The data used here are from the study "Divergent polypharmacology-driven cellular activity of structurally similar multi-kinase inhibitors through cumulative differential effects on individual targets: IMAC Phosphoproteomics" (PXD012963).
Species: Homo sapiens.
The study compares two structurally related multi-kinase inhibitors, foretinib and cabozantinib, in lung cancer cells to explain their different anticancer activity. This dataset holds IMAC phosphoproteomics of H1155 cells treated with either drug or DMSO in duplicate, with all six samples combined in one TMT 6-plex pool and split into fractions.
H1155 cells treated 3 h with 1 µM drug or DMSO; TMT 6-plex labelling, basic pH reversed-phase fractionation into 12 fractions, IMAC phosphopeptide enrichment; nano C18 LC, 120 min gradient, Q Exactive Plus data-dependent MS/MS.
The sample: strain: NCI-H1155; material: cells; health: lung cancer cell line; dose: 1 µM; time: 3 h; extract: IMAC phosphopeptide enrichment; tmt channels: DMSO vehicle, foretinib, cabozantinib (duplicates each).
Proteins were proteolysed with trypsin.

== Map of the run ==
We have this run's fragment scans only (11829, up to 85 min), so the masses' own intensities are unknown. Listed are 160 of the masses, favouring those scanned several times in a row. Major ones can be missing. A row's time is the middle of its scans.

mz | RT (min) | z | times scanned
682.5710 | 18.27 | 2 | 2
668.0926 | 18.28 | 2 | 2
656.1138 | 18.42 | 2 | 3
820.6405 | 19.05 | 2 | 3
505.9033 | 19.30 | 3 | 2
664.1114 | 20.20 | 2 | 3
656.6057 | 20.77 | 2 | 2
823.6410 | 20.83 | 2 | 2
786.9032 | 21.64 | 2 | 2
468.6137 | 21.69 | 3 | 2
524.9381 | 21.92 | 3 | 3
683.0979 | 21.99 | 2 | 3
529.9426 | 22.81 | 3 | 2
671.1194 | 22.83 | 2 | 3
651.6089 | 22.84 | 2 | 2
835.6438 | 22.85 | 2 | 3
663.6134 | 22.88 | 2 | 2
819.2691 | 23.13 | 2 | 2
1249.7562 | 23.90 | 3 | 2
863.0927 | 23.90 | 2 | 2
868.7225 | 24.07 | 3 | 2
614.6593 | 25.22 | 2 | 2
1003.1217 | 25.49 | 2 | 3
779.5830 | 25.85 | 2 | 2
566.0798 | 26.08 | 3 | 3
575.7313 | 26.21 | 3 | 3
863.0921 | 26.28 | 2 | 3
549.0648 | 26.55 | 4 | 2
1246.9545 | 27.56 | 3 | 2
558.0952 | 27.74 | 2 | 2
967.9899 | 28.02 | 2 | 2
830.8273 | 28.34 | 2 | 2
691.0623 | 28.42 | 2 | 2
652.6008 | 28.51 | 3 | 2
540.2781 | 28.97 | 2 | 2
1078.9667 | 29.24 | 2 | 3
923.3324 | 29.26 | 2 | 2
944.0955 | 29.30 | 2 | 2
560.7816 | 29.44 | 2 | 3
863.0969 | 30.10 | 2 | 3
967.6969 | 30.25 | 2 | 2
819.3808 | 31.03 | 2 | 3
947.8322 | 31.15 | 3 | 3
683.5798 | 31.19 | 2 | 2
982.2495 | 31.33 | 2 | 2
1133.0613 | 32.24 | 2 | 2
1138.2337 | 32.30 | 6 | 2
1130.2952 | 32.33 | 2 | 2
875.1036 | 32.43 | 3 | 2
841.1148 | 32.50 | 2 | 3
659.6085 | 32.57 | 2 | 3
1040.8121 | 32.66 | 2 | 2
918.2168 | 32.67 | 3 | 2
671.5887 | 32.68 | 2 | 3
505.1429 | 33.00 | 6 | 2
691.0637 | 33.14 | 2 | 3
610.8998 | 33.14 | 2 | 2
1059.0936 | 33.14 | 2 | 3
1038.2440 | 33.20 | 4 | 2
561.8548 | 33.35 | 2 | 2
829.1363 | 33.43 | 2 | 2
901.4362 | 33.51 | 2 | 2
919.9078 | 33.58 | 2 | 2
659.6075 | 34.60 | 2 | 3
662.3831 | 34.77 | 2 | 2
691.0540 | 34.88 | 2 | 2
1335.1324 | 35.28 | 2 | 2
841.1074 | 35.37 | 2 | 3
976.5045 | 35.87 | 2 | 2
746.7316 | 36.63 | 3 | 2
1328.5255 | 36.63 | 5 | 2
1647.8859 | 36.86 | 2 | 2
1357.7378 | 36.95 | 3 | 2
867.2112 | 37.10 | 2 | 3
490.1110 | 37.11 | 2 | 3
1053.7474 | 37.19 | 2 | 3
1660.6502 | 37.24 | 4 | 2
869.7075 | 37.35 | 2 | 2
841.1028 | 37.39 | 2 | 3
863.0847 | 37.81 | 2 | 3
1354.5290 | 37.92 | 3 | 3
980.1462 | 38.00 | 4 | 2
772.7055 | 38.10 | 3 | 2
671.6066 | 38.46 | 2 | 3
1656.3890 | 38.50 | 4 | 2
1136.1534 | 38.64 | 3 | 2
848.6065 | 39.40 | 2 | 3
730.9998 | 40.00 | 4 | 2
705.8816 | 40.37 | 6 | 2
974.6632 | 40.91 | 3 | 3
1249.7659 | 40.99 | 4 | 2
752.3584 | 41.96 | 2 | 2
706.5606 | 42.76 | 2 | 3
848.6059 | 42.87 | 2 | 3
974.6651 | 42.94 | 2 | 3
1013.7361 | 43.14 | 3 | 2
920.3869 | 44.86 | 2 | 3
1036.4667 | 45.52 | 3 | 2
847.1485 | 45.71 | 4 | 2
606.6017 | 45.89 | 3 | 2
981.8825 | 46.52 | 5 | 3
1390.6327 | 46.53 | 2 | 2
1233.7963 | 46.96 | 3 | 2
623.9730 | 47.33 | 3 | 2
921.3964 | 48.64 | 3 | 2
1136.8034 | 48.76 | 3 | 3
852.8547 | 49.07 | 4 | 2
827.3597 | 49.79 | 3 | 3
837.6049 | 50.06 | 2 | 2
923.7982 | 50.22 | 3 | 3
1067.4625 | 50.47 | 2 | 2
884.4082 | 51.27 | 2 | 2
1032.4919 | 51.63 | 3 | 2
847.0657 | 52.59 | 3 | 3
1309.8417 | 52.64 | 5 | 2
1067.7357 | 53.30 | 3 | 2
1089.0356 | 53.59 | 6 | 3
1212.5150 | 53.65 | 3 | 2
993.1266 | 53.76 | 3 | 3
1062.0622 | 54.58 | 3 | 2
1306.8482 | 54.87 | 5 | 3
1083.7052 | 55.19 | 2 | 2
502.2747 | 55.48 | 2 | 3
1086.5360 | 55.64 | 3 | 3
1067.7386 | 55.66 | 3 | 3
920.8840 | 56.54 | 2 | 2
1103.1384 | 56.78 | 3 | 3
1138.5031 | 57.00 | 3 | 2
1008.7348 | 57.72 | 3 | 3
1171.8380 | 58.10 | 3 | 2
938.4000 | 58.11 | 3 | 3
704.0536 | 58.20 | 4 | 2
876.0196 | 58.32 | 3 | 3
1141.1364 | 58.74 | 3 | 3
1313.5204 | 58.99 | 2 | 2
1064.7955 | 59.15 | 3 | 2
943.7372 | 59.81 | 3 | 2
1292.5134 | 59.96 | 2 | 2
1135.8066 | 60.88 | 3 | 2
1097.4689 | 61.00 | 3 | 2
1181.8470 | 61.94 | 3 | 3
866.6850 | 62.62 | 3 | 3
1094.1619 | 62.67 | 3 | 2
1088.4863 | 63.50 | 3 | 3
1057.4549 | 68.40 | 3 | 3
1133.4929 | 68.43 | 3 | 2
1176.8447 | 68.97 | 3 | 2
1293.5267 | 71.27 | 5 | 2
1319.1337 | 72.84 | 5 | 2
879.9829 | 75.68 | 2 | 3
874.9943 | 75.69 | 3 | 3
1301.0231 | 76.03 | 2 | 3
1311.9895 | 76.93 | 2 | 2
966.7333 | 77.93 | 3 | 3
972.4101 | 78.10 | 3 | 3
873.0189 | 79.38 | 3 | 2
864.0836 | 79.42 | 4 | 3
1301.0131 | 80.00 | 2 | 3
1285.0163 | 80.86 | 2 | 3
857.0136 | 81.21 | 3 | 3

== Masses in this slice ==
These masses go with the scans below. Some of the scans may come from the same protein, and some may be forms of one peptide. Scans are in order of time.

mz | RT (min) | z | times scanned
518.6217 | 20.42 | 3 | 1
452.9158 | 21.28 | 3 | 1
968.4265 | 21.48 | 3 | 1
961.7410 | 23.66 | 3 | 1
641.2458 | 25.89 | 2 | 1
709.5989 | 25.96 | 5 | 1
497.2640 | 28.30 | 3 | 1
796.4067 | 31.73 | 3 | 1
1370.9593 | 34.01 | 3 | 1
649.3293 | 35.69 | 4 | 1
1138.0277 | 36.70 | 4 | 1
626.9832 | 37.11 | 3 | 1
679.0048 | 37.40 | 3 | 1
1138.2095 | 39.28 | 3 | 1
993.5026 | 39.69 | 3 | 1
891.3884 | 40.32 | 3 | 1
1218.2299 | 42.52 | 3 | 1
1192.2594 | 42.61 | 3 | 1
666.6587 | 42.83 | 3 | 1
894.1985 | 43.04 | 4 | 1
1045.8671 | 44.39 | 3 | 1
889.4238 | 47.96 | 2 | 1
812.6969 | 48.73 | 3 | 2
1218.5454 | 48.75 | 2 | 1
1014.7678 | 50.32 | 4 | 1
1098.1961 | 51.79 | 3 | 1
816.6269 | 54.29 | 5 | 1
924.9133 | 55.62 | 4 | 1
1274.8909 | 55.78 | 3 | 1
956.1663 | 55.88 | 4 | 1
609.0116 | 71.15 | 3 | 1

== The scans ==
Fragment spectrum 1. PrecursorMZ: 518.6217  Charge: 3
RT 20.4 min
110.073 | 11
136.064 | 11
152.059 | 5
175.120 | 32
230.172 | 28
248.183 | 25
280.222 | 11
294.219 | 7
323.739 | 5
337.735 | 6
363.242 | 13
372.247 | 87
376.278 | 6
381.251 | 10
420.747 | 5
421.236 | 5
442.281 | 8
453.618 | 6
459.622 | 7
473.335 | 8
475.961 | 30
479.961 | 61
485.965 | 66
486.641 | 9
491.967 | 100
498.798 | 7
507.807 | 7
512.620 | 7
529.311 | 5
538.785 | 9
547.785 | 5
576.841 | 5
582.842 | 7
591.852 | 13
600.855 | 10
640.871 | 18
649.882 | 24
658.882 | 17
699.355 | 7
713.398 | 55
Peptide matches:
  [TMT6plex]-K[TMT6plex]SS[Phospho]PSSPAVR - 0.98
Peak identities:
ion	m/z
y1 +R	175.120
y4 +PAV	442.281
y5 +S	529.311
y7 +PS	713.398
b1 2+ +[TMT6plex]-K[TMT6plex]	294.219
b2 2+ +S	337.735
b3 2+ +S[Phospho]	421.236
b3-H3PO4 2+	372.247
b6-H3PO4 2+	507.807
b6-H2O 2+	547.785
b8-H3PO4 2+	591.852
parent-H3PO4 3+	485.965
parent-H2O 3+	512.620
cleaved tag	230.172

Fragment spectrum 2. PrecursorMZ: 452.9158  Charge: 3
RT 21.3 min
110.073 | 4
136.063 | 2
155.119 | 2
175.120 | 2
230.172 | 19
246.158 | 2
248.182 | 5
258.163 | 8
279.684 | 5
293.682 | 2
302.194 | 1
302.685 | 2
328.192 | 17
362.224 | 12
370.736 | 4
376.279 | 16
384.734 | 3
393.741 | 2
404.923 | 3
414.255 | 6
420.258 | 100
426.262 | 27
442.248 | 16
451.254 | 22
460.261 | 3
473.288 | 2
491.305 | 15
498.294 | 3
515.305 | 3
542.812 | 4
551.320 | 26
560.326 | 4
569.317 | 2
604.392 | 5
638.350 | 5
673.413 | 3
Peptide matches:
  [TMT6plex]-ERAS[Phospho]LDK[TMT6plex] - 0.98
Peak identities:
ion	m/z
y1 +K[TMT6plex]	376.279
y2 +D	491.305
y2 2+	246.158
y3 +L	604.392
b2 2+ +[TMT6plex]-ER	258.163
b3 2+ +A	293.682
y4-H3PO4	673.413
b2-NH3	498.294
b4-H3PO4 2+	328.192
b5-H3PO4 2+	384.734
b6-H3PO4 2+	442.248
parent-H3PO4 3+	420.258
cleaved tag	230.172

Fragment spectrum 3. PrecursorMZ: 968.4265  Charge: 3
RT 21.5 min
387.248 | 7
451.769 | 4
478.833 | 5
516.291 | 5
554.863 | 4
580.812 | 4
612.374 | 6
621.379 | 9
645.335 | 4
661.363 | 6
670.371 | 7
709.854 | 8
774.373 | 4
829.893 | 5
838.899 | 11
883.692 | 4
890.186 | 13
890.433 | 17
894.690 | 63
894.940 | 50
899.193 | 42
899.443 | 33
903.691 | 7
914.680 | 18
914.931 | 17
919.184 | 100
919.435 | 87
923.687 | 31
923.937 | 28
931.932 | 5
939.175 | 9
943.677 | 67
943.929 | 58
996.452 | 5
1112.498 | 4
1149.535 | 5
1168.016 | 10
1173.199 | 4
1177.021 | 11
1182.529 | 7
Peptide matches:
  [TMT6plex]-STDEYSEADEEEEEEEGK[TMT6plex]PSR - 0.90
Peak identities:
ion	m/z
y5 2+	387.248
y6 2+ +E	451.769
y7 2+ +E	516.291
y8 2+ +E	580.812
y9 2+ +E	645.335
y10 2+ +E	709.854
y11 2+ +E	774.373
y12 2+ +E	838.899
y14 2+ +AD	931.932
y15 2+ +E	996.452
b8	1112.498
y12-H2O 2+	829.893
y18-H2O 2+	1177.021

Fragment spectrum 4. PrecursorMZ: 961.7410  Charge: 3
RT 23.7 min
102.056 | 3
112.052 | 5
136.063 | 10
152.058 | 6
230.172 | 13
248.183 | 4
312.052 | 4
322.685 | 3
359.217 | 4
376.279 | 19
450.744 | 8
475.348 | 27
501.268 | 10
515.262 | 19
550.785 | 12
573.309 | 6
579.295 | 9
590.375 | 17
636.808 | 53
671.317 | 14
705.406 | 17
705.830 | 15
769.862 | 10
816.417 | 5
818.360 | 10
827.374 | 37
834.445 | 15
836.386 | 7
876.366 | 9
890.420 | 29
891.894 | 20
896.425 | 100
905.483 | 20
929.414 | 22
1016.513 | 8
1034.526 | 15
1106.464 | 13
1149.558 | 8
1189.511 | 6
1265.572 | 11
Peptide matches:
  [TMT6plex]-EREAANEAGDS[Phospho]S[Phospho]QDEAEDDVK[TMT6plex] - 0.99
Peak identities:
ion	m/z
y1 +K[TMT6plex]	376.279
y2 +V	475.348
y3 +D	590.375
y4 +D	705.406
y5 +E	834.445
y6 +A	905.483
y7 +E	1034.526
y8 +D	1149.558
b1 +[TMT6plex]-E	359.217
b3 2+ +RE	322.685
b6 2+ +AAN	450.744
b7 2+ +E	515.262
b8 2+ +A	550.785
b9 2+ +G	579.295
b10 2+ +D	636.808
y7-H2O	1016.513
b11-H3PO4 2+	671.317
b14-H3PO4 2+	876.366
immonium E	102.056
cleaved tag	230.172

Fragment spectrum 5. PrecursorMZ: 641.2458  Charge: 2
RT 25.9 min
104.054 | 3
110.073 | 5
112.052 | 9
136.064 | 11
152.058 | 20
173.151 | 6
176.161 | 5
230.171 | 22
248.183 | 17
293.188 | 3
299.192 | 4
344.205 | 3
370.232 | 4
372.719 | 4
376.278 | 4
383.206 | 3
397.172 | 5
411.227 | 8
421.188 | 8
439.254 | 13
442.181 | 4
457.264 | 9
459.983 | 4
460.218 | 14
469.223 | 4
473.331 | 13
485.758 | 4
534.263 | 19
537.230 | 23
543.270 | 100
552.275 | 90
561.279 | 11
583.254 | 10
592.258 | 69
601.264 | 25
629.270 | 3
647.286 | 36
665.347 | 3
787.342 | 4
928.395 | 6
Peptide matches:
  [TMT6plex]-S[Phospho]AS[Phospho]PERMD - 0.99
Peak identities:
ion	m/z
y3 +RMD	421.188
y5 +PE	647.286
b1 +[TMT6plex]-S[Phospho]	397.172
y5-H2O	629.270
y7-H3PO4	787.342
b2-H3PO4	370.232
b3-H3PO4	537.230
b6-H3PO4 2+	460.218
parent-H3PO4 2+	592.258
internal PER	383.206
immonium M	104.054
cleaved tag	230.171

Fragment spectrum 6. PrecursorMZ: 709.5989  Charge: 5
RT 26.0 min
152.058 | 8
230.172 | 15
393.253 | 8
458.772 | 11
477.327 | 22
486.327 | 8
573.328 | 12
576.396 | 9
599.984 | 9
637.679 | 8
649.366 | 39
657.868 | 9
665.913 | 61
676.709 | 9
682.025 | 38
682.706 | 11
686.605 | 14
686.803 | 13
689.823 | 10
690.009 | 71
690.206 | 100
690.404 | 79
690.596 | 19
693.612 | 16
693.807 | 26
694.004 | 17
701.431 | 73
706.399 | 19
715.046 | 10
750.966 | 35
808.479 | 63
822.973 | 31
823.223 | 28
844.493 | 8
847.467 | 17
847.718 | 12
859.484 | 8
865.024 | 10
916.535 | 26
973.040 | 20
Peptide matches:
  [TMT6plex]-K[TMT6plex]ES[Phospho]K[TMT6plex]EEETSIDVAGK[TMT6plex]PNEVTK[TMT6plex] - 0.55
  [TMT6plex]-K[TMT6plex]ESK[TMT6plex]EEETS[Phospho]IDVAGK[TMT6plex]PNEVTK[TMT6plex] - 0.25
  [TMT6plex]-K[TMT6plex]ESK[TMT6plex]EEET[Phospho]SIDVAGK[TMT6plex]PNEVTK[TMT6plex] - 0.05
Peak identities under the best match:
ion	m/z
y2 +TK[TMT6plex]	477.327
y3 +V	576.396
y6 +PNE	916.535
y6 2+	458.772
y8 2+ +GK[TMT6plex]	665.913
y9 2+ +A	701.431
y10 2+ +V	750.966
y11 2+ +D	808.479
y12 2+ +I	865.024
b11 3+	682.025
b12 3+ +V	715.046
b3-H3PO4 2+	393.253
b9-H3PO4 2+	859.484
parent-H3PO4 5+	690.009
internal AGK[TMT6plex]	486.327
cleaved tag	230.172
parent-H3PO4 5+ 13C	690.206
parent-H3PO4 5+ 13C2	690.404

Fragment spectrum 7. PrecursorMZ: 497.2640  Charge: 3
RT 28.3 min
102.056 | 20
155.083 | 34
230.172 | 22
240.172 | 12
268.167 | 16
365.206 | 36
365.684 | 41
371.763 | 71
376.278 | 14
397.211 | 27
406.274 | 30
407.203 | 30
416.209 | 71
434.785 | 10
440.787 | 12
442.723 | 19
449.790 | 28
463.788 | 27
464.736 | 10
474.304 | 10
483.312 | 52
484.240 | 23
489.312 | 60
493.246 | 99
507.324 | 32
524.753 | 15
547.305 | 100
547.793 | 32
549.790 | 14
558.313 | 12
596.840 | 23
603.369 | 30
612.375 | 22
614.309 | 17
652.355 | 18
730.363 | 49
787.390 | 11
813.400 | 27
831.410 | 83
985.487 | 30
Peptide matches:
  [TMT6plex]-DGRDGTPGEK[TMT6plex] - 0.55
Peak identities:
ion	m/z
y1 +K[TMT6plex]	376.278
b3 +[TMT6plex]-DGR	558.313
b5 +DG	730.363
b5 2+	365.684
b6 +T	831.410
b6 2+	416.209
b7 2+ +P	464.736
b8 +G	985.487
b8 2+	493.246
b6-H2O	813.400
b6-H2O 2+	407.203
b8-H2O 2+	484.240

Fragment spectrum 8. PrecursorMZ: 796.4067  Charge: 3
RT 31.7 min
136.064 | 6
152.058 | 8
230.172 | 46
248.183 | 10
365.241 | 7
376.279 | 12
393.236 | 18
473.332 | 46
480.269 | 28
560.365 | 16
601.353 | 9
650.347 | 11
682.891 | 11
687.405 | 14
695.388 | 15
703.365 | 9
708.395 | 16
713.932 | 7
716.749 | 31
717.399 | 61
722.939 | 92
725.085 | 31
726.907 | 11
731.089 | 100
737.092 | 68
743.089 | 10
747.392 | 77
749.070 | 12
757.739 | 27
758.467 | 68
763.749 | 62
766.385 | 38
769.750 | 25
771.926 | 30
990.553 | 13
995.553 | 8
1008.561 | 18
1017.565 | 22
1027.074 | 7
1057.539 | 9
Peptide matches:
  [TMT6plex]-YSPTS[Phospho]PK[TMT6plex]YS[Phospho]PTSPK[TMT6plex] - 0.95
Peak identities:
ion	m/z
y1 +K[TMT6plex]	376.279
y2 +P	473.332
y3 +S	560.365
y5 +PT	758.467
y9 2+	771.926
b1 +[TMT6plex]-Y	393.236
b2 +S	480.269
b7 2+	650.347
y7-H3PO4	990.553
y9-H3PO4 2+	722.939
b5-H3PO4	747.392
b7-H3PO4 2+	601.353
b8-H3PO4 2+	682.891
b9-H3PO4 2+	766.385
a1	365.241
parent-H3PO4 3+	763.749
cleaved tag	230.172

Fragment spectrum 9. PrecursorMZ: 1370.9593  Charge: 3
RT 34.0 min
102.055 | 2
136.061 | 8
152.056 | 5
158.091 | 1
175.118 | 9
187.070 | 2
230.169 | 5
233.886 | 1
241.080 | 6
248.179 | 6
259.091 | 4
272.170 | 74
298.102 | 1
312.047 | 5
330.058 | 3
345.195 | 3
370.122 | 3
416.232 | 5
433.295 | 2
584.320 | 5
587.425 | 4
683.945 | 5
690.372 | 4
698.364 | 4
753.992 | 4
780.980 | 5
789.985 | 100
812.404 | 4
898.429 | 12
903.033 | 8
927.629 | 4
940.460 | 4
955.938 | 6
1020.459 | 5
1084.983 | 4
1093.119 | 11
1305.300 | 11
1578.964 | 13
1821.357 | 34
Peptide matches:
  [TMT6plex]-K[TMT6plex]VQIPVSRPDPEPVS[Phospho]DNEEDS[Phospho]YDEEIHDPR as its M+1 isotope - 0.45
  [TMT6plex]-K[TMT6plex]VQIPVSRPDPEPVS[Phospho]DN[Deamidated]EEDS[Phospho]YDEEIHDPR - 0.20
  [TMT6plex]-K[TMT6plex]VQIPVSRPDPEPVS[Phospho]DNEEDSY[Phospho]DEEIHDPR as its M+1 isotope - 0.15
Peak identities under the best match:
ion	m/z
y1 +R	175.118
y2 +P	272.170
b1 +[TMT6plex]-K[TMT6plex]	587.425
b4 +VQI	927.629
b8 2+	683.945
b10 +PD	1578.964
b10 2+	789.985
b12 2+ +PE	903.033
y1-NH3	158.091
b10-H2O 2+	780.980
b16-H3PO4 2+	1093.119
internal EE-H2O	241.080
internal EE	259.091
immonium E	102.055
cleaved tag	230.169

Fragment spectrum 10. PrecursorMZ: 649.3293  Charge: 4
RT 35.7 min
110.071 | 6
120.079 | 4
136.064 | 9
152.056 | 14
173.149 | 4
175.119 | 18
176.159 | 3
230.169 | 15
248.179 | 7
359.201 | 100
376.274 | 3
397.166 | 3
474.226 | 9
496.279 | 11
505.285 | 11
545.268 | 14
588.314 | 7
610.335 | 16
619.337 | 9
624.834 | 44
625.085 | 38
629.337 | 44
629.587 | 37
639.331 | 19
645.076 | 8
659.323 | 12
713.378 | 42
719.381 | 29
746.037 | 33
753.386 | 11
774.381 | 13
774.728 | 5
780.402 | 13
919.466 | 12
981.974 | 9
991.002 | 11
Peptide matches:
  [TMT6plex]-S[Phospho]GK[TMT6plex]YDLDFK[TMT6plex]SPDDPSR - 0.90
Peak identities:
ion	m/z
y1 +R	175.119
y3 +PS	359.201
y4 +D	474.226
y9 2+	639.331
y11 2+ +LD	753.386
b1 +[TMT6plex]-S[Phospho]	397.166
b5 2+	545.268
b7 2+ +LD	659.323
b13 3+	746.037
b5-H3PO4 2+	496.279
b7-H3PO4 2+	610.335
parent-H3PO4 4+	624.834
parent-NH3 4+	645.076
immonium F	120.079
cleaved tag	230.169
parent-H3PO4 4+ 13C	625.085

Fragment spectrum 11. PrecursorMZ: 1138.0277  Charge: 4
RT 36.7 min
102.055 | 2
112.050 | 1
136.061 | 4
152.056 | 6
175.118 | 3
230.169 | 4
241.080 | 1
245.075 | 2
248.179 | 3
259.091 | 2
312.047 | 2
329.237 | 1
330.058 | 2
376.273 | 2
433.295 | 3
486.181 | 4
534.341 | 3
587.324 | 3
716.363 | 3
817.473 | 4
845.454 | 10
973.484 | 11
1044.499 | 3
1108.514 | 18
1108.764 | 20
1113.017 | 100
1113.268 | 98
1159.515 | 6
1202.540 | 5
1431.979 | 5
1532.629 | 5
Peptide matches:
  [TMT6plex]-VEEEQEADEEDVS[Phospho]EEEAESK[TMT6plex]EGTNK[TMT6plex]DFPQNAIR as its M+1 isotope - 0.30
  [TMT6plex]-VEEEQEADEEDVSEEEAES[Phospho]K[TMT6plex]EGTNK[TMT6plex]DFPQNAIR as its M+1 isotope - 0.30
  [TMT6plex]-VEEEQEADEEDVS[Phospho]EEEAESK[TMT6plex]EGTN[Deamidated]K[TMT6plex]DFPQNAIR - 0.15
  [TMT6plex]-VEEEQEADEEDVSEEEAESK[TMT6plex]EGT[Phospho]NK[TMT6plex]DFPQNAIR as its M+1 isotope - 0.10
Peak identities under the best match:
ion	m/z
y1 +R	175.118
y7	845.454
b1 +[TMT6plex]-V	329.237
b3 +EE	587.324
b4 +E	716.363
b6 +QE	973.484
b7 +A	1044.499
b8 +D	1159.515
b11 +EED	1532.629
parent-H3PO4 4+	1113.268
internal EE-H2O	241.080
internal DE	245.075
internal EE	259.091
immonium E	102.055
cleaved tag	230.169

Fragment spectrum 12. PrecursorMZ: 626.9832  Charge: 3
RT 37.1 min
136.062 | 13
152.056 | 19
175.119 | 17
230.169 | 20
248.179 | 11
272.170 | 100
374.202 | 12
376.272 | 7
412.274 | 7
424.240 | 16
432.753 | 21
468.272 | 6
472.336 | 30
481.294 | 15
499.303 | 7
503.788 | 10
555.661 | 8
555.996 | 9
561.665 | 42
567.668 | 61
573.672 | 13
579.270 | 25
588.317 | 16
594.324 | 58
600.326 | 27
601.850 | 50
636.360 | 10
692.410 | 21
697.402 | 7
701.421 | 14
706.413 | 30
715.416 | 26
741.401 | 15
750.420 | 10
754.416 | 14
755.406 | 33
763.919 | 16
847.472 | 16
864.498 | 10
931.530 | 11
Peptide matches:
  [TMT6plex]-S[Phospho]LS[Phospho]PVAAPPLREPR - 0.99
Peak identities:
ion	m/z
y1 +R	175.119
y2 +P	272.170
y7	864.498
y7 2+	432.753
y8 2+ +A	468.272
y9 2+ +A	503.788
y11 2+ +PV	601.850
y6-NH3	750.420
y7-NH3	847.472
y7-NH3 2+	424.240
y12-H3PO4 2+	636.360
b2-H3PO4	412.274
b3-H3PO4	579.270
b12-H3PO4 2+	755.406
parent-H3PO4 3+	594.324
cleaved tag	230.169

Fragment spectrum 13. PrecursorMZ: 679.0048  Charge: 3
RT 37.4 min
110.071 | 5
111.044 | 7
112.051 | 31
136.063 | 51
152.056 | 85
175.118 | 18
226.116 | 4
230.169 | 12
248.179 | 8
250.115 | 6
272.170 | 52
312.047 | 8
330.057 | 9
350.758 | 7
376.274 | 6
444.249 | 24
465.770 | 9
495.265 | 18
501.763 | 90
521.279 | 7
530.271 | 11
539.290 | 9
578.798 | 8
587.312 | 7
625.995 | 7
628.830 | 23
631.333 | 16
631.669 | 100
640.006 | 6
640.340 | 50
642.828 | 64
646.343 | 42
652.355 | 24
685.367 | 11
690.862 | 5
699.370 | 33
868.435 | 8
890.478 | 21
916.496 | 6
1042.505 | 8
Peptide matches:
  [TMT6plex]-LRLC[Carbamidomethyl]DDGPQLPTS[Phospho]PR as its M+1 isotope - 0.90
Peak identities:
ion	m/z
y1 +R	175.118
y2 +P	272.170
b5 2+	444.249
b6 2+ +D	501.763
b7 2+ +G	530.271
b8 2+ +P	578.798
b9 2+ +Q	642.828
b10 2+ +L	699.370
y5-H3PO4	539.290
b7-NH3	1042.505
b10-NH3 2+	690.862
cleaved tag	230.169

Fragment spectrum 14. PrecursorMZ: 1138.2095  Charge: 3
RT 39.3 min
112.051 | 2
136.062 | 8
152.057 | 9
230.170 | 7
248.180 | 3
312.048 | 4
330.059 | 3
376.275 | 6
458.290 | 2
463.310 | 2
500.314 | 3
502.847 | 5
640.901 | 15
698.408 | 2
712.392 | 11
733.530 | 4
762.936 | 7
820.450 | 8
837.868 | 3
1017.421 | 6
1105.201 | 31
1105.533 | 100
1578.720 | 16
Peptide matches:
  [TMT6plex]-NRPDYVS[Phospho]EEEEDDEDFETAVK[TMT6plex]K[TMT6plex] as its M+1 isotope - 0.90
Peak identities:
ion	m/z
y1 +K[TMT6plex]	376.275
y2 +K[TMT6plex]	733.530
y5 2+ +TAV	502.847
y7 2+ +FE	640.901
y8 2+ +D	698.408
y9 2+ +E	762.936
y10 2+ +D	820.450
b2 +[TMT6plex]-NR	500.314
b4 +PD	712.392
b12-H3PO4 2+	837.868
b15-H3PO4 2+	1017.421
cleaved tag	230.170

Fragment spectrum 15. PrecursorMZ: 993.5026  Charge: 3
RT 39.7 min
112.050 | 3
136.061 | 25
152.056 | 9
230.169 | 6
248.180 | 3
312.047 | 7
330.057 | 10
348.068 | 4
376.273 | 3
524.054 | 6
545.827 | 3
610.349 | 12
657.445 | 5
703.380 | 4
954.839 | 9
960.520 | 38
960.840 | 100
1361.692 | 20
Peptide matches:
  [TMT6plex]-WK[TMT6plex]NNC[Carbamidomethyl]PFS[Phospho]ADENYRPLAK[TMT6plex] as its M+1 isotope - 0.60
  [TMT6plex]-WK[TMT6plex]N[Deamidated]NC[Carbamidomethyl]PFS[Phospho]ADENYRPLAK[TMT6plex] - 0.20
  [TMT6plex]-WK[TMT6plex]NN[Deamidated]C[Carbamidomethyl]PFS[Phospho]ADENYRPLAK[TMT6plex] - 0.10
Peak identities under the best match:
ion	m/z
y1 +K[TMT6plex]	376.273
y4 +PLA	657.445
y7 2+ +NYR	545.827
y8 2+ +E	610.349
cleaved tag	230.169

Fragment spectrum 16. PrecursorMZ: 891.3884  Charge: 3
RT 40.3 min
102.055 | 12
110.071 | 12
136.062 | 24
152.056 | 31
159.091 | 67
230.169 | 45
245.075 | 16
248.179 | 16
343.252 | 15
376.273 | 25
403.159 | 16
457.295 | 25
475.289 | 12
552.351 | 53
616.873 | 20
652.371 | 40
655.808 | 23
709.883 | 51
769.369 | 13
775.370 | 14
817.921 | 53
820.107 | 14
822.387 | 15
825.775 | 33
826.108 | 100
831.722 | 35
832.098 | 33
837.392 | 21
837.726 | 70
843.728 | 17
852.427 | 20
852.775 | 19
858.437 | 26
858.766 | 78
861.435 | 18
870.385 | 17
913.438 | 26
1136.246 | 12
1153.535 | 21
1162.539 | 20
Peptide matches:
  [TMT6plex]-LNPYK[TMT6plex]NDDTDSTS[Phospho]TDDM[Oxidation]W - 0.40
  [TMT6plex]-LNPYK[TMT6plex]NDDTDSTST[Phospho]DDM[Oxidation]W - 0.15
  [TMT6plex]-LNPYK[TMT6plex]NDDTDST[Phospho]STDDM[Oxidation]W - 0.15
  [TMT6plex]-LNPYK[TMT6plex]NDDTDS[Phospho]TSTDDM[Oxidation]W - 0.15
Peak identities under the best match:
ion	m/z
b1 +[TMT6plex]-L	343.252
b2 +N	457.295
b7 2+	652.371
b8 2+ +D	709.883
b10 2+ +TD	817.921
b11 2+ +S	861.435
y3-CH4SO	403.159
b11-H2O 2+	852.427
immonium W	159.091
cleaved tag	230.169

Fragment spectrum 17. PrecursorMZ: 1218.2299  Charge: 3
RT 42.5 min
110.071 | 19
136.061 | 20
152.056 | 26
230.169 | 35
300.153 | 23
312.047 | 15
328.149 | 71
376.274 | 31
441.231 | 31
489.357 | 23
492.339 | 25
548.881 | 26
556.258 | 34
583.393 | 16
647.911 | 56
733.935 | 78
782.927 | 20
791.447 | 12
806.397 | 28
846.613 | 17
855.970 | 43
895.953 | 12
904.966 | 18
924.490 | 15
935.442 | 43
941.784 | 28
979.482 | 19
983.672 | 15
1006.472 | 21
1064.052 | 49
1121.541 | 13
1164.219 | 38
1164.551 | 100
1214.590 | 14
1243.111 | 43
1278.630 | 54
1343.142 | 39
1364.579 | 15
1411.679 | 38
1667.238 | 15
Peptide matches:
  [Acetyl]-ADVLDLHEAGGEDFAM[Oxidation]DEDGDES[Phospho]IHK[TMT6plex]LK[TMT6plex] - 0.99
Peak identities:
ion	m/z
y1 +K[TMT6plex]	376.274
y2 +L	489.357
y3 +K[TMT6plex]	846.613
y4 +H	983.672
y4 2+	492.339
y5 2+ +I	548.881
y9 2+	782.927
y11 2+ +ED	904.966
b3 +[Acetyl]-ADV	328.149
b4 +L	441.231
b5 +D	556.258
b7 +LH	806.397
b8 +E	935.442
b9 +A	1006.472
b13	1364.579
y6-H3PO4 2+	583.393
y7-H3PO4 2+	647.911
y9-H3PO4 2+	733.935
y10-H3PO4 2+	791.447
y11-H3PO4 2+	855.970
y11-H2O 2+	895.953
a3	300.153
immonium H	110.071
cleaved tag	230.169

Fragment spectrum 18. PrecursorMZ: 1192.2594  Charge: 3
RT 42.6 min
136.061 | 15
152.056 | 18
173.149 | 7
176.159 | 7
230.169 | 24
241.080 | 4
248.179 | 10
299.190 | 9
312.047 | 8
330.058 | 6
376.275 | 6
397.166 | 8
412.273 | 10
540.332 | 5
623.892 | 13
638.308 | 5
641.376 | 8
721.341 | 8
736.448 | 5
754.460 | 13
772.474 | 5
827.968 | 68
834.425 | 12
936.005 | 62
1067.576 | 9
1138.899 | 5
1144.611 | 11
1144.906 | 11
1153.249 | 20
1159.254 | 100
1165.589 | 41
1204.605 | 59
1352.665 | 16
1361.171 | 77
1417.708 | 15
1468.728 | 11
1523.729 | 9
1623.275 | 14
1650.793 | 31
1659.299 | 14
Peptide matches:
  [TMT6plex]-S[Phospho]LQTLPTDSSTFDTDTFC[Carbamidomethyl]PPRPK[TMT6plex]PVAR as its M+2 isotope - 0.90
Peak identities:
ion	m/z
y9 2+	623.892
y12 2+ +TFC[Carbamidomethyl]	827.968
y14 2+ +TD	936.005
y19 2+	1204.605
y22 2+ +PTD	1361.171
y23 2+ +L	1417.708
b1 +[TMT6plex]-S[Phospho]	397.166
b3 +LQ	638.308
y22-NH3 2+	1352.665
b2-H3PO4	412.273
b3-H3PO4	540.332
b4-H3PO4	641.376
b4-H2O	721.341
b5-H3PO4	754.460
b5-H2O	834.425
b8-H3PO4	1067.576
cleaved tag	230.169

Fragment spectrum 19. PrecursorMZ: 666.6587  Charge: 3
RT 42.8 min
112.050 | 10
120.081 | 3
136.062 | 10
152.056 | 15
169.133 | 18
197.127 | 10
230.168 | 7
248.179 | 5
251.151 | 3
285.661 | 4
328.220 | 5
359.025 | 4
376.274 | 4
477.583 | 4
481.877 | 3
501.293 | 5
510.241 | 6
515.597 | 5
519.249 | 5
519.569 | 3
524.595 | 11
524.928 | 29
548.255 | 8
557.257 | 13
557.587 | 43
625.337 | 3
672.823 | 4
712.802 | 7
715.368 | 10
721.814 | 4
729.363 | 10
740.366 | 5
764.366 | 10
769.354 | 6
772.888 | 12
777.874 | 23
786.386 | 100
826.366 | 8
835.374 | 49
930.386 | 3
Peptide matches: no reliable match

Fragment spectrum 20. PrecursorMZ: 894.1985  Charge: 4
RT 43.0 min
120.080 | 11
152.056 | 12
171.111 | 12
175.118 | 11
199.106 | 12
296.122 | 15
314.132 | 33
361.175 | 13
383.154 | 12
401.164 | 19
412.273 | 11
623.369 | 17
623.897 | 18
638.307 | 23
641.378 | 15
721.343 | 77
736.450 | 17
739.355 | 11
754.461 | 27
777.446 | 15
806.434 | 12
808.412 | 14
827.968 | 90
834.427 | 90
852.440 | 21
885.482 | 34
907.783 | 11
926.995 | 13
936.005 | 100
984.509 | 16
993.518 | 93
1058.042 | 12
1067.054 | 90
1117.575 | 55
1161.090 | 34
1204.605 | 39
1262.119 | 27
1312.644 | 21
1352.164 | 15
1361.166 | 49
Peptide matches:
  [TMT6plex]-S[Phospho]LQTLPTDSSTFDTDTFC[Carbamidomethyl]PPRPK[TMT6plex]PVAR as its M+1 isotope - 0.99
Peak identities:
ion	m/z
y1 +R	175.118
y9 2+	623.897
y11 2+ +FC[Carbamidomethyl]	777.446
y12 2+ +T	827.968
y13 2+ +D	885.482
y14 2+ +T	936.005
y15 2+ +D	993.518
y16 2+ +F	1067.054
y17 2+ +T	1117.575
y18 2+ +S	1161.090
y19 2+ +S	1204.605
y20 2+ +D	1262.119
y21 2+ +T	1312.644
y22 2+ +P	1361.166
y22 3+	907.783
b3 +[TMT6plex]-S[Phospho]LQ	638.307
b4 +T	739.355
b5 +L	852.440
y14-H2O 2+	926.995
y15-H2O 2+	984.509
y16-H2O 2+	1058.042
y22-H2O 2+	1352.164
b2-H3PO4	412.273
b4-H3PO4	641.378
b4-H2O	721.343
b5-H3PO4	754.461
b5-H2O	834.427
internal VA	171.111
internal PT	199.106
internal PTD-H2O	296.122
internal PTD	314.132
internal PTDS	401.164
immonium F	120.080

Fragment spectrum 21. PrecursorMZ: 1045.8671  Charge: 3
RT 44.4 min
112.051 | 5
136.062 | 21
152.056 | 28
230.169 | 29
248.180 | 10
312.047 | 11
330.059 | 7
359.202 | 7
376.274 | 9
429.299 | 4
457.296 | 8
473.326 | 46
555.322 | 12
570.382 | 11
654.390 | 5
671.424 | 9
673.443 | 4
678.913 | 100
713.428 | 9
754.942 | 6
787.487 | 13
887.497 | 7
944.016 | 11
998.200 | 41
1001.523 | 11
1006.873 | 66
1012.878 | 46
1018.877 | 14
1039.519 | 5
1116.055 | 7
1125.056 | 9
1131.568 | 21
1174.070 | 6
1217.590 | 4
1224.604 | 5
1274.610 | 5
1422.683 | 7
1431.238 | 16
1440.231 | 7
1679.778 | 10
Peptide matches:
  [TMT6plex]-GGLLTSEEDSGFSTS[Phospho]PK[TMT6plex]DNSLPK[TMT6plex] as its M+2 isotope - 0.90
Peak identities:
ion	m/z
y1 +K[TMT6plex]	376.274
y2 +P	473.326
y4 +SL	673.443
y5 +N	787.487
y8 2+ +PK[TMT6plex]D	678.913
b3 +[TMT6plex]-GGL	457.296
b4 +L	570.382
b5 +T	671.424
b7 +SE	887.497
b9 +ED	1131.568
b12 +SGF	1422.683
b18 2+	1174.070
b20 2+ +NS	1274.610
y9-H3PO4 2+	713.428
b15-H3PO4	1679.778
b18-H3PO4 2+	1125.056
a3	429.299
parent-NH3 3+	1039.519
cleaved tag	230.169

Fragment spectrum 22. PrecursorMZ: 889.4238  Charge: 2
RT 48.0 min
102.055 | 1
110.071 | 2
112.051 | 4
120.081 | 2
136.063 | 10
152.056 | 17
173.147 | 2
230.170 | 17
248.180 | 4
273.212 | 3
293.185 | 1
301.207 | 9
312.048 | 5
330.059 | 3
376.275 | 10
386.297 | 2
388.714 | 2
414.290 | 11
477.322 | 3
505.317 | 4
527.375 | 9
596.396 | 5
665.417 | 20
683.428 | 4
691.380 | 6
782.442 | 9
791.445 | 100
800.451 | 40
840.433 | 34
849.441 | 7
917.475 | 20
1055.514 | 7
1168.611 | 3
Peptide matches:
  [TMT6plex]-ALLS[Phospho]S[Phospho]PEGEEK[TMT6plex] - 0.99
Peak identities:
ion	m/z
y1 +K[TMT6plex]	376.275
y2 +E	505.317
y4 +GE	691.380
y6 +PE	917.475
b1 +[TMT6plex]-A	301.207
b2 +L	414.290
b3 +L	527.375
b4-H3PO4	596.396
a1	273.212
a2	386.297
parent-H3PO4 2+	840.433
immonium E	102.055
cleaved tag	230.170

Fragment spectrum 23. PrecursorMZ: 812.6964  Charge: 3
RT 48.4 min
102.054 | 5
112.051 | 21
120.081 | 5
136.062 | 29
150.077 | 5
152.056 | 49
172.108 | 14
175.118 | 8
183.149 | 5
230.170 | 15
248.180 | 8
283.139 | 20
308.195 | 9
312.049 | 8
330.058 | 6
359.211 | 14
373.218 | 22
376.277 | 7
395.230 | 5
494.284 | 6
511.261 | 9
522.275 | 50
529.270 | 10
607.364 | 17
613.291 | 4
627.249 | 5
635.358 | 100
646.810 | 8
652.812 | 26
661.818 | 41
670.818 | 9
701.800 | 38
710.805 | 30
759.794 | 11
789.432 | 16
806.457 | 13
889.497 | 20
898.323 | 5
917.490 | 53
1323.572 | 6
Peptide matches:
  [TMT6plex]-EYIPGQPPLSQSS[Phospho]DSS[Phospho]PTR as its M+1 isotope - 0.35
  [TMT6plex]-EYIPGQPPLSQS[Phospho]SDSS[Phospho]PTR as its M+1 isotope - 0.30
  [TMT6plex]-EYIPGQPPLSQS[Phospho]SDS[Phospho]SPTR as its M+1 isotope - 0.10
  [TMT6plex]-EYIPGQPPLSQSS[Phospho]DS[Phospho]SPTR as its M+1 isotope - 0.10
Peak identities under the best match:
ion	m/z
y1 +R	175.118
y3 +PT	373.218
y5 +SS[Phospho]	627.249
y13 2+	759.794
b1 +[TMT6plex]-E	359.211
b2 +Y	522.275
b3 +I	635.358
b5 +PG	789.432
b6 +Q	917.490
y5-H3PO4	529.270
y8-H3PO4	898.323
y13-H3PO4 2+	710.805
a2	494.284
a3	607.364
a6	889.497
internal PGQ	283.139
internal PPL	308.195
internal PPLS	395.230
immonium E	102.054
cleaved tag	230.170

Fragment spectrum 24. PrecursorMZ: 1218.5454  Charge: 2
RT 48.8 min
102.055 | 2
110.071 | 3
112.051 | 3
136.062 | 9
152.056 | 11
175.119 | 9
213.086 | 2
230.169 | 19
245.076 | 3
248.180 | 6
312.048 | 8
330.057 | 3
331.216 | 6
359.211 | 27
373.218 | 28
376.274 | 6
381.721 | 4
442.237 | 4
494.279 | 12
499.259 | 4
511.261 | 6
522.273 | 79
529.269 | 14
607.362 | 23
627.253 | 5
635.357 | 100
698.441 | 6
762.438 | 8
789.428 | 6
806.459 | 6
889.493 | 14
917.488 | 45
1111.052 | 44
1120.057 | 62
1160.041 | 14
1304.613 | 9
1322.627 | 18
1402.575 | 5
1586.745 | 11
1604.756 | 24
Peptide matches:
  [TMT6plex]-EYIPGQPPLS[Phospho]QSSDSS[Phospho]PTR as its M+1 isotope - 0.35
  [TMT6plex]-EYIPGQPPLSQS[Phospho]SDSS[Phospho]PTR as its M+1 isotope - 0.30
  [TMT6plex]-EYIPGQPPLSQSS[Phospho]DSS[Phospho]PTR as its M+1 isotope - 0.20
Peak identities under the best match:
ion	m/z
y1 +R	175.119
y3 +PT	373.218
y5 +SS[Phospho]	627.253
b1 +[TMT6plex]-E	359.211
b2 +Y	522.273
b3 +I	635.357
b5 +PG	789.428
b6 +Q	917.488
y4-H3PO4	442.237
y5-H3PO4	529.269
a1	331.216
a2	494.279
a3	607.362
a6	889.493
immonium E	102.055
cleaved tag	230.169

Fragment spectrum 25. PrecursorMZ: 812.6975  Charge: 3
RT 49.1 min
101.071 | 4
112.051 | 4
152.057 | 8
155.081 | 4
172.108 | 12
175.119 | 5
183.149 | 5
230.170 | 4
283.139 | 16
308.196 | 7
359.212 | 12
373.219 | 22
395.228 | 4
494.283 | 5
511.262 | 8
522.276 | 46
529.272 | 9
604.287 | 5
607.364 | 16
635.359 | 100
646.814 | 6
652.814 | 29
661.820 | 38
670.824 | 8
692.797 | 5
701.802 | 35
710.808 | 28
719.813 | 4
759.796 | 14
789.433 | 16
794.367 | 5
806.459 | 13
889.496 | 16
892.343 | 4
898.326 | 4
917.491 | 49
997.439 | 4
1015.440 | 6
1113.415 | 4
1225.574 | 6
Peptide matches:
  [TMT6plex]-EYIPGQPPLSQSS[Phospho]DSS[Phospho]PTR as its M+1 isotope - 0.35
  [TMT6plex]-EYIPGQPPLSQS[Phospho]SDSS[Phospho]PTR as its M+1 isotope - 0.30
  [TMT6plex]-EYIPGQPPLSQSS[Phospho]DS[Phospho]SPTR as its M+1 isotope - 0.10
  [TMT6plex]-EYIPGQPPLSQS[Phospho]SDS[Phospho]SPTR as its M+1 isotope - 0.10
Peak identities under the best match:
ion	m/z
y1 +R	175.119
y3 +PT	373.219
y13 2+	759.796
b1 +[TMT6plex]-E	359.212
b2 +Y	522.276
b3 +I	635.359
b5 +PG	789.433
b6 +Q	917.491
y5-H3PO4	529.272
y8-H3PO4	898.326
y10-H3PO4	1113.415
y13-H3PO4 2+	710.808
y16-NH3 2+	892.343
a2	494.283
a3	607.364
a6	889.496
internal PG	155.081
internal PGQ	283.139
internal PPL	308.196
internal PPLS	395.228
immonium Q	101.071
cleaved tag	230.170

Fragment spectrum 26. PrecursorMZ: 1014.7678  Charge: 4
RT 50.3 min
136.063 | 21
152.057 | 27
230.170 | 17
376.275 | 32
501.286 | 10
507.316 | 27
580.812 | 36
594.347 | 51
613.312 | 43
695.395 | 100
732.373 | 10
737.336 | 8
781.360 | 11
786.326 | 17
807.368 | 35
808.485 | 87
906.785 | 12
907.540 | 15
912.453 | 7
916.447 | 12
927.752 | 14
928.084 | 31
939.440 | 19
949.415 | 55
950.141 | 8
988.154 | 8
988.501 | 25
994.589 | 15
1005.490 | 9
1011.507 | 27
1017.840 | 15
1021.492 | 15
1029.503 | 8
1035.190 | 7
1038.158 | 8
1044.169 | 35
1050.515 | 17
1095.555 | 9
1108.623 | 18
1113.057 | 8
Peptide matches:
  [TMT6plex]-EESYS[Phospho]PSK[TMT6plex]DRNIITEGNGTESLNSVITSMK[TMT6plex] as its M+2 isotope - 0.50
  [TMT6plex]-EES[Phospho]YSPSK[TMT6plex]DRNIITEGNGTESLNSVITSMK[TMT6plex] as its M+2 isotope - 0.25
  [TMT6plex]-EES[Phospho]YSPSK[TMT6plex]DRNIITEGN[Deamidated]GTESLNSVITSMK[TMT6plex] as its M+1 isotope - 0.15
Peak identities under the best match:
ion	m/z
y1 +K[TMT6plex]	376.275
y2 +M	507.316
y3 +S	594.347
y4 +T	695.395
y5 +I	808.485
y6 +V	907.540
y7 +S	994.589
y8 +N	1108.623
b9 2+	781.360
b11 2+ +RN	916.447
b13 2+ +II	1029.503
b5-H3PO4	807.368
b9-H3PO4 2+	732.373
b15-H3PO4 2+	1095.555
cleaved tag	230.170

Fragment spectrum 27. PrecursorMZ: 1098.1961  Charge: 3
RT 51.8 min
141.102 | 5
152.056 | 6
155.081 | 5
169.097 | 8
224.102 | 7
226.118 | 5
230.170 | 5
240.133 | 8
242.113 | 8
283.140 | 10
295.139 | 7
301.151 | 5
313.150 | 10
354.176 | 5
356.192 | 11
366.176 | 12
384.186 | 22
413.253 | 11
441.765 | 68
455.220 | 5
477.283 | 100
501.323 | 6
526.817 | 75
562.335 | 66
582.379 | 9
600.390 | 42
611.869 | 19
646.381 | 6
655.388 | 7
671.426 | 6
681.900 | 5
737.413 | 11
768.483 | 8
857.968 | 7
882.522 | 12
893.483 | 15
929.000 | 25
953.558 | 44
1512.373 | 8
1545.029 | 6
Peptide matches:
  [TMT6plex]-GHNTLPS[Phospho]PWRDRPMEESLLLFEAMR as its M+1 isotope - 0.40
  [TMT6plex]-SSGSHSHS[Phospho]PSSHYRYRSSNLAQQAPVR - 0.15
Peak identities under the best match:
ion	m/z
cleaved tag	230.170

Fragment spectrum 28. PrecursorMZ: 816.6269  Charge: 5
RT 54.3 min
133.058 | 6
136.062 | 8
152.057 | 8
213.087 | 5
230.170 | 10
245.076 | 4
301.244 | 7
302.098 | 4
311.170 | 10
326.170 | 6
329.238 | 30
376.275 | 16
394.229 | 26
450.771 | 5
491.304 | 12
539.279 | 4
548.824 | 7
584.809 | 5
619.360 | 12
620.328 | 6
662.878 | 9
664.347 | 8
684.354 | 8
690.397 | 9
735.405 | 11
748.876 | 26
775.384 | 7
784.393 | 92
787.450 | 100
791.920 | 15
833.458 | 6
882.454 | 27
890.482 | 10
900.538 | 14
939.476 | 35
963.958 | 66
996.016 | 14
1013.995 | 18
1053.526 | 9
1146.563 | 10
Peptide matches:
  [TMT6plex]-VPPPRS[Phospho]PQAQEAPVNIDEGLTGC[Carbamidomethyl]TIQLLPAQDK[TMT6plex] as its M+1 isotope - 0.90
  [TMT6plex]-VPPPRS[Phospho]PQAQEAPVNIDEGLTGC[Carbamidomethyl]TIQ[Deamidated]LLPAQDK[TMT6plex] - 0.05
Peak identities under the best match:
ion	m/z
y1 +K[TMT6plex]	376.275
y2 +D	491.304
y3 +Q	619.360
y4 +A	690.397
y5 +P	787.450
y5 2+	394.229
y6 +L	900.538
y6 2+	450.771
b1 +[TMT6plex]-V	329.238
b8 2+	584.809
b9 2+ +A	620.328
b10 2+ +Q	684.354
b11 2+ +E	748.876
b12 2+ +A	784.393
b14 2+ +PV	882.454
b15 2+ +N	939.476
b16 2+ +I	996.016
b17 2+ +D	1053.526
b19 2+ +EG	1146.563
b12-H3PO4 2+	735.405
b12-H2O 2+	775.384
b14-H3PO4 2+	833.458
b15-H3PO4 2+	890.482
a1	301.244
internal DE	245.076
internal DEG	302.098
internal PVN	311.170
internal PVNID	539.279
cleaved tag	230.170

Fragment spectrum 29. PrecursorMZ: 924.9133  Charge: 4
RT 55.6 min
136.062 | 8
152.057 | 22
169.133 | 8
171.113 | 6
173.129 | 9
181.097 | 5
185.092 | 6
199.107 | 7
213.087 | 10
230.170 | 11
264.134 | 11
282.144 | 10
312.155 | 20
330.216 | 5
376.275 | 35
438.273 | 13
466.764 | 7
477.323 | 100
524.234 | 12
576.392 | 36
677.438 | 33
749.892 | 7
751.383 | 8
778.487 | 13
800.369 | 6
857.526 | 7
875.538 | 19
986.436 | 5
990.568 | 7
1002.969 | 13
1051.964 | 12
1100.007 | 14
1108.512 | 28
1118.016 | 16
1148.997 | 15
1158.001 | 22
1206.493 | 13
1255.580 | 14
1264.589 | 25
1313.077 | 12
Peptide matches:
  [TMT6plex]-RRQFDEES[Phospho]LESFS[Phospho]S[Phospho]MPDPVDPTTVTK[TMT6plex] - 0.35
  [TMT6plex]-RRQFDEES[Phospho]LES[Phospho]FS[Phospho]SMPDPVDPTTVTK[TMT6plex] - 0.25
  [TMT6plex]-RRQFDEES[Phospho]LES[Phospho]FSS[Phospho]MPDPVDPTTVTK[TMT6plex] - 0.25
Peak identities under the best match:
ion	m/z
y1 +K[TMT6plex]	376.275
y2 +T	477.323
y3 +V	576.392
y4 +T	677.438
y5 +T	778.487
y6 +P	875.538
y6 2+	438.273
y7 +D	990.568
b5 2+	466.764
b10 2+	800.369
y4-H2O 2+	330.216
y6-H2O	857.526
b10-H3PO4 2+	751.383
internal PT-CO	171.113
internal PT-H2O	181.097
internal PD-CO	185.092
internal PT	199.107
internal PD	213.087
internal DPV	312.155
internal PDPVD	524.234
cleaved tag	230.170

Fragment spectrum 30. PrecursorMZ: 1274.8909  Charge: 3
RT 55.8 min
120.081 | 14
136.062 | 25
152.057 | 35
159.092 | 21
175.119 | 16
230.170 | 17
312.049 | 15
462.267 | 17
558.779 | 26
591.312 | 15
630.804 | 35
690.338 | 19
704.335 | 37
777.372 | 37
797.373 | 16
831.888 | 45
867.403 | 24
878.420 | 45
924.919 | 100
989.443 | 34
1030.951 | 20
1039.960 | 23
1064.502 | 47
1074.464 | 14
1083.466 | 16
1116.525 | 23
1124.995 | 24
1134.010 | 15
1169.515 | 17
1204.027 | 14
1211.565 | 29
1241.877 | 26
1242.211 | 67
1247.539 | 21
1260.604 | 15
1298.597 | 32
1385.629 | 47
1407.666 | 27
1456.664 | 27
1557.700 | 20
Peptide matches:
  [TMT6plex]-AREEASNESGFWS[Phospho]ADETSTASSFWTGEETSVR as its M+2 isotope - 0.99
Peak identities:
ion	m/z
y1 +R	175.119
y4 +TSV	462.267
y5 +E	591.312
y7 +GE	777.372
y8 +T	878.420
y9 +W	1064.502
y10 +F	1211.565
y11 +S	1298.597
y12 +S	1385.629
y13 +A	1456.664
y14 +T	1557.700
y19 2+	1030.951
b8 2+	558.779
b10 +SG	1260.604
b10 2+	630.804
b11 +F	1407.666
b11 2+	704.335
b12 2+ +W	797.373
b13-H3PO4 2+	831.888
b14-H3PO4 2+	867.403
b15-H3PO4 2+	924.919
b16-H3PO4 2+	989.443
b17-H3PO4 2+	1039.960
b18-H3PO4 2+	1083.466
b19-H3PO4 2+	1134.010
b20-H3PO4 2+	1169.515
immonium F	120.081
immonium W	159.092
cleaved tag	230.170

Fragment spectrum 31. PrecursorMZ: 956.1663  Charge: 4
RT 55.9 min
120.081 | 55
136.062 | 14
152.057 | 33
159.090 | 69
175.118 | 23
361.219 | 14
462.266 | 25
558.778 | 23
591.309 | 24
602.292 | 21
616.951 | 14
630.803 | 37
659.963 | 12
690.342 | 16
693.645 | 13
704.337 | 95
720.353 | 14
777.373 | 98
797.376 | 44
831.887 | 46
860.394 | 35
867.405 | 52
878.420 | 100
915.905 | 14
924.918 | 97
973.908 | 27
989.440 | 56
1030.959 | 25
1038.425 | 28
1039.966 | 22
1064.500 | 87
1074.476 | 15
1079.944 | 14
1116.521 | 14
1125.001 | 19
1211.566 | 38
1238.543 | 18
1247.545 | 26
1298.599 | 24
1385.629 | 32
Peptide matches:
  [TMT6plex]-AREEASNESGFWS[Phospho]ADETSTASSFWTGEETSVR as its M+1 isotope - 0.99
Peak identities:
ion	m/z
y1 +R	175.118
y3 +SV	361.219
y4 +T	462.266
y5 +E	591.309
y6 +E	720.353
y7 +G	777.373
y8 +T	878.420
y9 +W	1064.500
y10 +F	1211.566
y11 +S	1298.599
y12 +S	1385.629
y19 2+	1030.959
b8 2+	558.778
b9 2+ +S	602.292
b10 2+ +G	630.803
b11 2+ +F	704.337
b12 2+ +W	797.376
b15 2+ +S[Phospho]AD	973.908
b16 2+ +E	1038.425
b13-H3PO4 2+	831.887
b14-H3PO4 2+	867.405
b15-H3PO4 2+	924.918
b16-H3PO4 2+	989.440
b17-H3PO4 2+	1039.966
b17-H2O 2+	1079.944
immonium F	120.081
immonium W	159.090

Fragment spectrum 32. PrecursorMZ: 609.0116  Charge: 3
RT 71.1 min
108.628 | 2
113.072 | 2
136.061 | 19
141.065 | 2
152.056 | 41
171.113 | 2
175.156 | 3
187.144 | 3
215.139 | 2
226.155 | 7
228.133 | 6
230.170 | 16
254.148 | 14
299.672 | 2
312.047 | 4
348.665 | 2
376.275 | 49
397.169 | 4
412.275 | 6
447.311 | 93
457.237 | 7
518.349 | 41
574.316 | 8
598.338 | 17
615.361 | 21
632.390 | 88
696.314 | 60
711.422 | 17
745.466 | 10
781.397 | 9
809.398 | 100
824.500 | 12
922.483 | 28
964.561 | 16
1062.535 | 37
Peptide matches:
  [TMT6plex]-S[Phospho]LGELIGTLNAAK[TMT6plex] - 0.99
Peak identities:
ion	m/z
y1 +K[TMT6plex]	376.275
y2 +A	447.311
y3 +A	518.349
y4 +N	632.390
b1 +[TMT6plex]-S[Phospho]	397.169
b4 +LGE	696.314
b5 +L	809.398
b6 +I	922.483
y4-NH3	615.361
b2-H3PO4	412.275
b4-H3PO4	598.338
b5-H3PO4	711.422
b6-H3PO4	824.500
b8-H2O	1062.535
internal LG	171.113
internal TL-CO	187.144
internal TL	215.139
internal LN	228.133
cleaved tag	230.170

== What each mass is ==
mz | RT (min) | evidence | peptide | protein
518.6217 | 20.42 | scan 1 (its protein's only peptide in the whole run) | [TMT6plex]-K[TMT6plex]SS[Phospho]PSSPAVR | TRAPPC14 (rests on one peptide)
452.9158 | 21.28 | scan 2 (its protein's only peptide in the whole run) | [TMT6plex]-ERAS[Phospho]LDK[TMT6plex] | SLTM (rests on one peptide)
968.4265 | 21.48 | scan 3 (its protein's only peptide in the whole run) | [TMT6plex]-STDEYSEADEEEEEEEGK[TMT6plex]PSR | RSF1 (rests on one peptide)
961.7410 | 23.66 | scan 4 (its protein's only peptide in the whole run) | [TMT6plex]-EREAANEAGDS[Phospho]S[Phospho]QDEAEDDVK[TMT6plex] | POLR3E (rests on one peptide)
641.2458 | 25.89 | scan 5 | [TMT6plex]-S[Phospho]AS[Phospho]PERMD | SRSF7
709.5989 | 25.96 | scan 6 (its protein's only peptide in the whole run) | [TMT6plex]-K[TMT6plex]ES[Phospho]K[TMT6plex]EEETSIDVAGK[TMT6plex]PNEVTK[TMT6plex] (site uncertain) | SLC16A1 (rests on one peptide)
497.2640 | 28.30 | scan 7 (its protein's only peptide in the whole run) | [TMT6plex]-DGRDGTPGEK[TMT6plex] (uncertain) | ADIPOQ, if the peptide is right (rests on one peptide)
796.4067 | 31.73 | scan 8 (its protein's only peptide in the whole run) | [TMT6plex]-YSPTS[Phospho]PK[TMT6plex]YS[Phospho]PTSPK[TMT6plex] | POLR2A (rests on one peptide)
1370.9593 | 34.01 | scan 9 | [TMT6plex]-K[TMT6plex]VQIPVSRPDPEPVS[Phospho]DNEEDS[Phospho]YDEEIHDPR as its M+1 isotope (modification uncertain) | TJP1 (or a close relative)
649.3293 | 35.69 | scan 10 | [TMT6plex]-S[Phospho]GK[TMT6plex]YDLDFK[TMT6plex]SPDDPSR | ENO1
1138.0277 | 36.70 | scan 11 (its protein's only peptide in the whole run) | [TMT6plex]-VEEEQEADEEDVS[Phospho]EEEAESK[TMT6plex]EGTNK[TMT6plex]DFPQNAIR as its M+1 isotope (modification uncertain) | TMX1 (rests on one peptide)
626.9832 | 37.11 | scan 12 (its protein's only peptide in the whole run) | [TMT6plex]-S[Phospho]LS[Phospho]PVAAPPLREPR | RBM15B (rests on one peptide)
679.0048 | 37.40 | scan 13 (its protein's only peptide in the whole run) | [TMT6plex]-LRLC[Carbamidomethyl]DDGPQLPTS[Phospho]PR as its M+1 isotope | SORBS3 (rests on one peptide)
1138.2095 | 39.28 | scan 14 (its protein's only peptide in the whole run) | [TMT6plex]-NRPDYVS[Phospho]EEEEDDEDFETAVK[TMT6plex]K[TMT6plex] as its M+1 isotope | RANBP2 (rests on one peptide)
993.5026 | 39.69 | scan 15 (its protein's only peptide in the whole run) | [TMT6plex]-WK[TMT6plex]NNC[Carbamidomethyl]PFS[Phospho]ADENYRPLAK[TMT6plex] as its M+1 isotope (uncertain) | PCM1 (rests on one peptide)
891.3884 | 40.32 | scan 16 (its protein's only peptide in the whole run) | [TMT6plex]-LNPYK[TMT6plex]NDDTDSTS[Phospho]TDDM[Oxidation]W (site uncertain) | PPM1A (rests on one peptide)
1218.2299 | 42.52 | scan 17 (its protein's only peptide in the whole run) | [Acetyl]-ADVLDLHEAGGEDFAM[Oxidation]DEDGDES[Phospho]IHK[TMT6plex]LK[TMT6plex] | RBM8A (rests on one peptide)
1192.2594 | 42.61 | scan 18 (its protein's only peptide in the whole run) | [TMT6plex]-S[Phospho]LQTLPTDSSTFDTDTFC[Carbamidomethyl]PPRPK[TMT6plex]PVAR as its M+2 isotope | MIEF1 (rests on one peptide)
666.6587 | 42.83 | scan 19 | unknown | -
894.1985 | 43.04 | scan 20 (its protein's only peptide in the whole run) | [TMT6plex]-S[Phospho]LQTLPTDSSTFDTDTFC[Carbamidomethyl]PPRPK[TMT6plex]PVAR as its M+1 isotope | MIEF1 (rests on one peptide)
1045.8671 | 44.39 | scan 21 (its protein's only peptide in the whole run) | [TMT6plex]-GGLLTSEEDSGFSTS[Phospho]PK[TMT6plex]DNSLPK[TMT6plex] as its M+2 isotope | ZNF148 (rests on one peptide)
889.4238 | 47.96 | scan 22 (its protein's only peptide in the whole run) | [TMT6plex]-ALLS[Phospho]S[Phospho]PEGEEK[TMT6plex] | MYCBP2 (rests on one peptide)
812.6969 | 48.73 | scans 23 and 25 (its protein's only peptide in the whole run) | [TMT6plex]-EYIPGQPPLSQSS[Phospho]DSS[Phospho]PTR as its M+1 isotope (site uncertain) | EPRS1 (rests on one peptide)
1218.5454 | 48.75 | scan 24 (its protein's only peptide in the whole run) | [TMT6plex]-EYIPGQPPLS[Phospho]QSSDSS[Phospho]PTR as its M+1 isotope (site uncertain) | EPRS1 (rests on one peptide)
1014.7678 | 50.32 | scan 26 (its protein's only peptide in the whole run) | [TMT6plex]-EESYS[Phospho]PSK[TMT6plex]DRNIITEGNGTESLNSVITSMK[TMT6plex] as its M+2 isotope (modification uncertain) | RSF1 (rests on one peptide)
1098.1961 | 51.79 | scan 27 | [TMT6plex]-GHNTLPS[Phospho]PWRDRPMEESLLLFEAMR as its M+1 isotope (only a guess) | -
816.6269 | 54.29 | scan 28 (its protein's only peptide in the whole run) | [TMT6plex]-VPPPRS[Phospho]PQAQEAPVNIDEGLTGC[Carbamidomethyl]TIQLLPAQDK[TMT6plex] as its M+1 isotope | MAP1A (rests on one peptide)
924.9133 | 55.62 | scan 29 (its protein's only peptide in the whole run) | [TMT6plex]-RRQFDEES[Phospho]LESFS[Phospho]S[Phospho]MPDPVDPTTVTK[TMT6plex] (site uncertain) | PCM1 (rests on one peptide)
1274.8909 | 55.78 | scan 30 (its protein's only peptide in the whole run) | [TMT6plex]-AREEASNESGFWS[Phospho]ADETSTASSFWTGEETSVR as its M+2 isotope | GPRASP2 (rests on one peptide)
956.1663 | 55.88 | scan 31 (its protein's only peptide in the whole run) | [TMT6plex]-AREEASNESGFWS[Phospho]ADETSTASSFWTGEETSVR as its M+1 isotope | GPRASP2 (rests on one peptide)
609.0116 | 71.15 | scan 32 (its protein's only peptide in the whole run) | [TMT6plex]-S[Phospho]LGELIGTLNAAK[TMT6plex] | TPI1 (rests on one peptide)

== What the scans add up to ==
- Scans 3 and 26: 2 peptides of Remodeling and spacing factor 1 (RSF1, Q96T23). These scans cover residues 469-498 and 1277-1297 of its 1441 residues.
- Scans 15 and 29: 2 peptides of Pericentriolar material 1 protein (PCM1, Q15154). These scans cover residues 953-970 and 1250-1275 of its 2024 residues.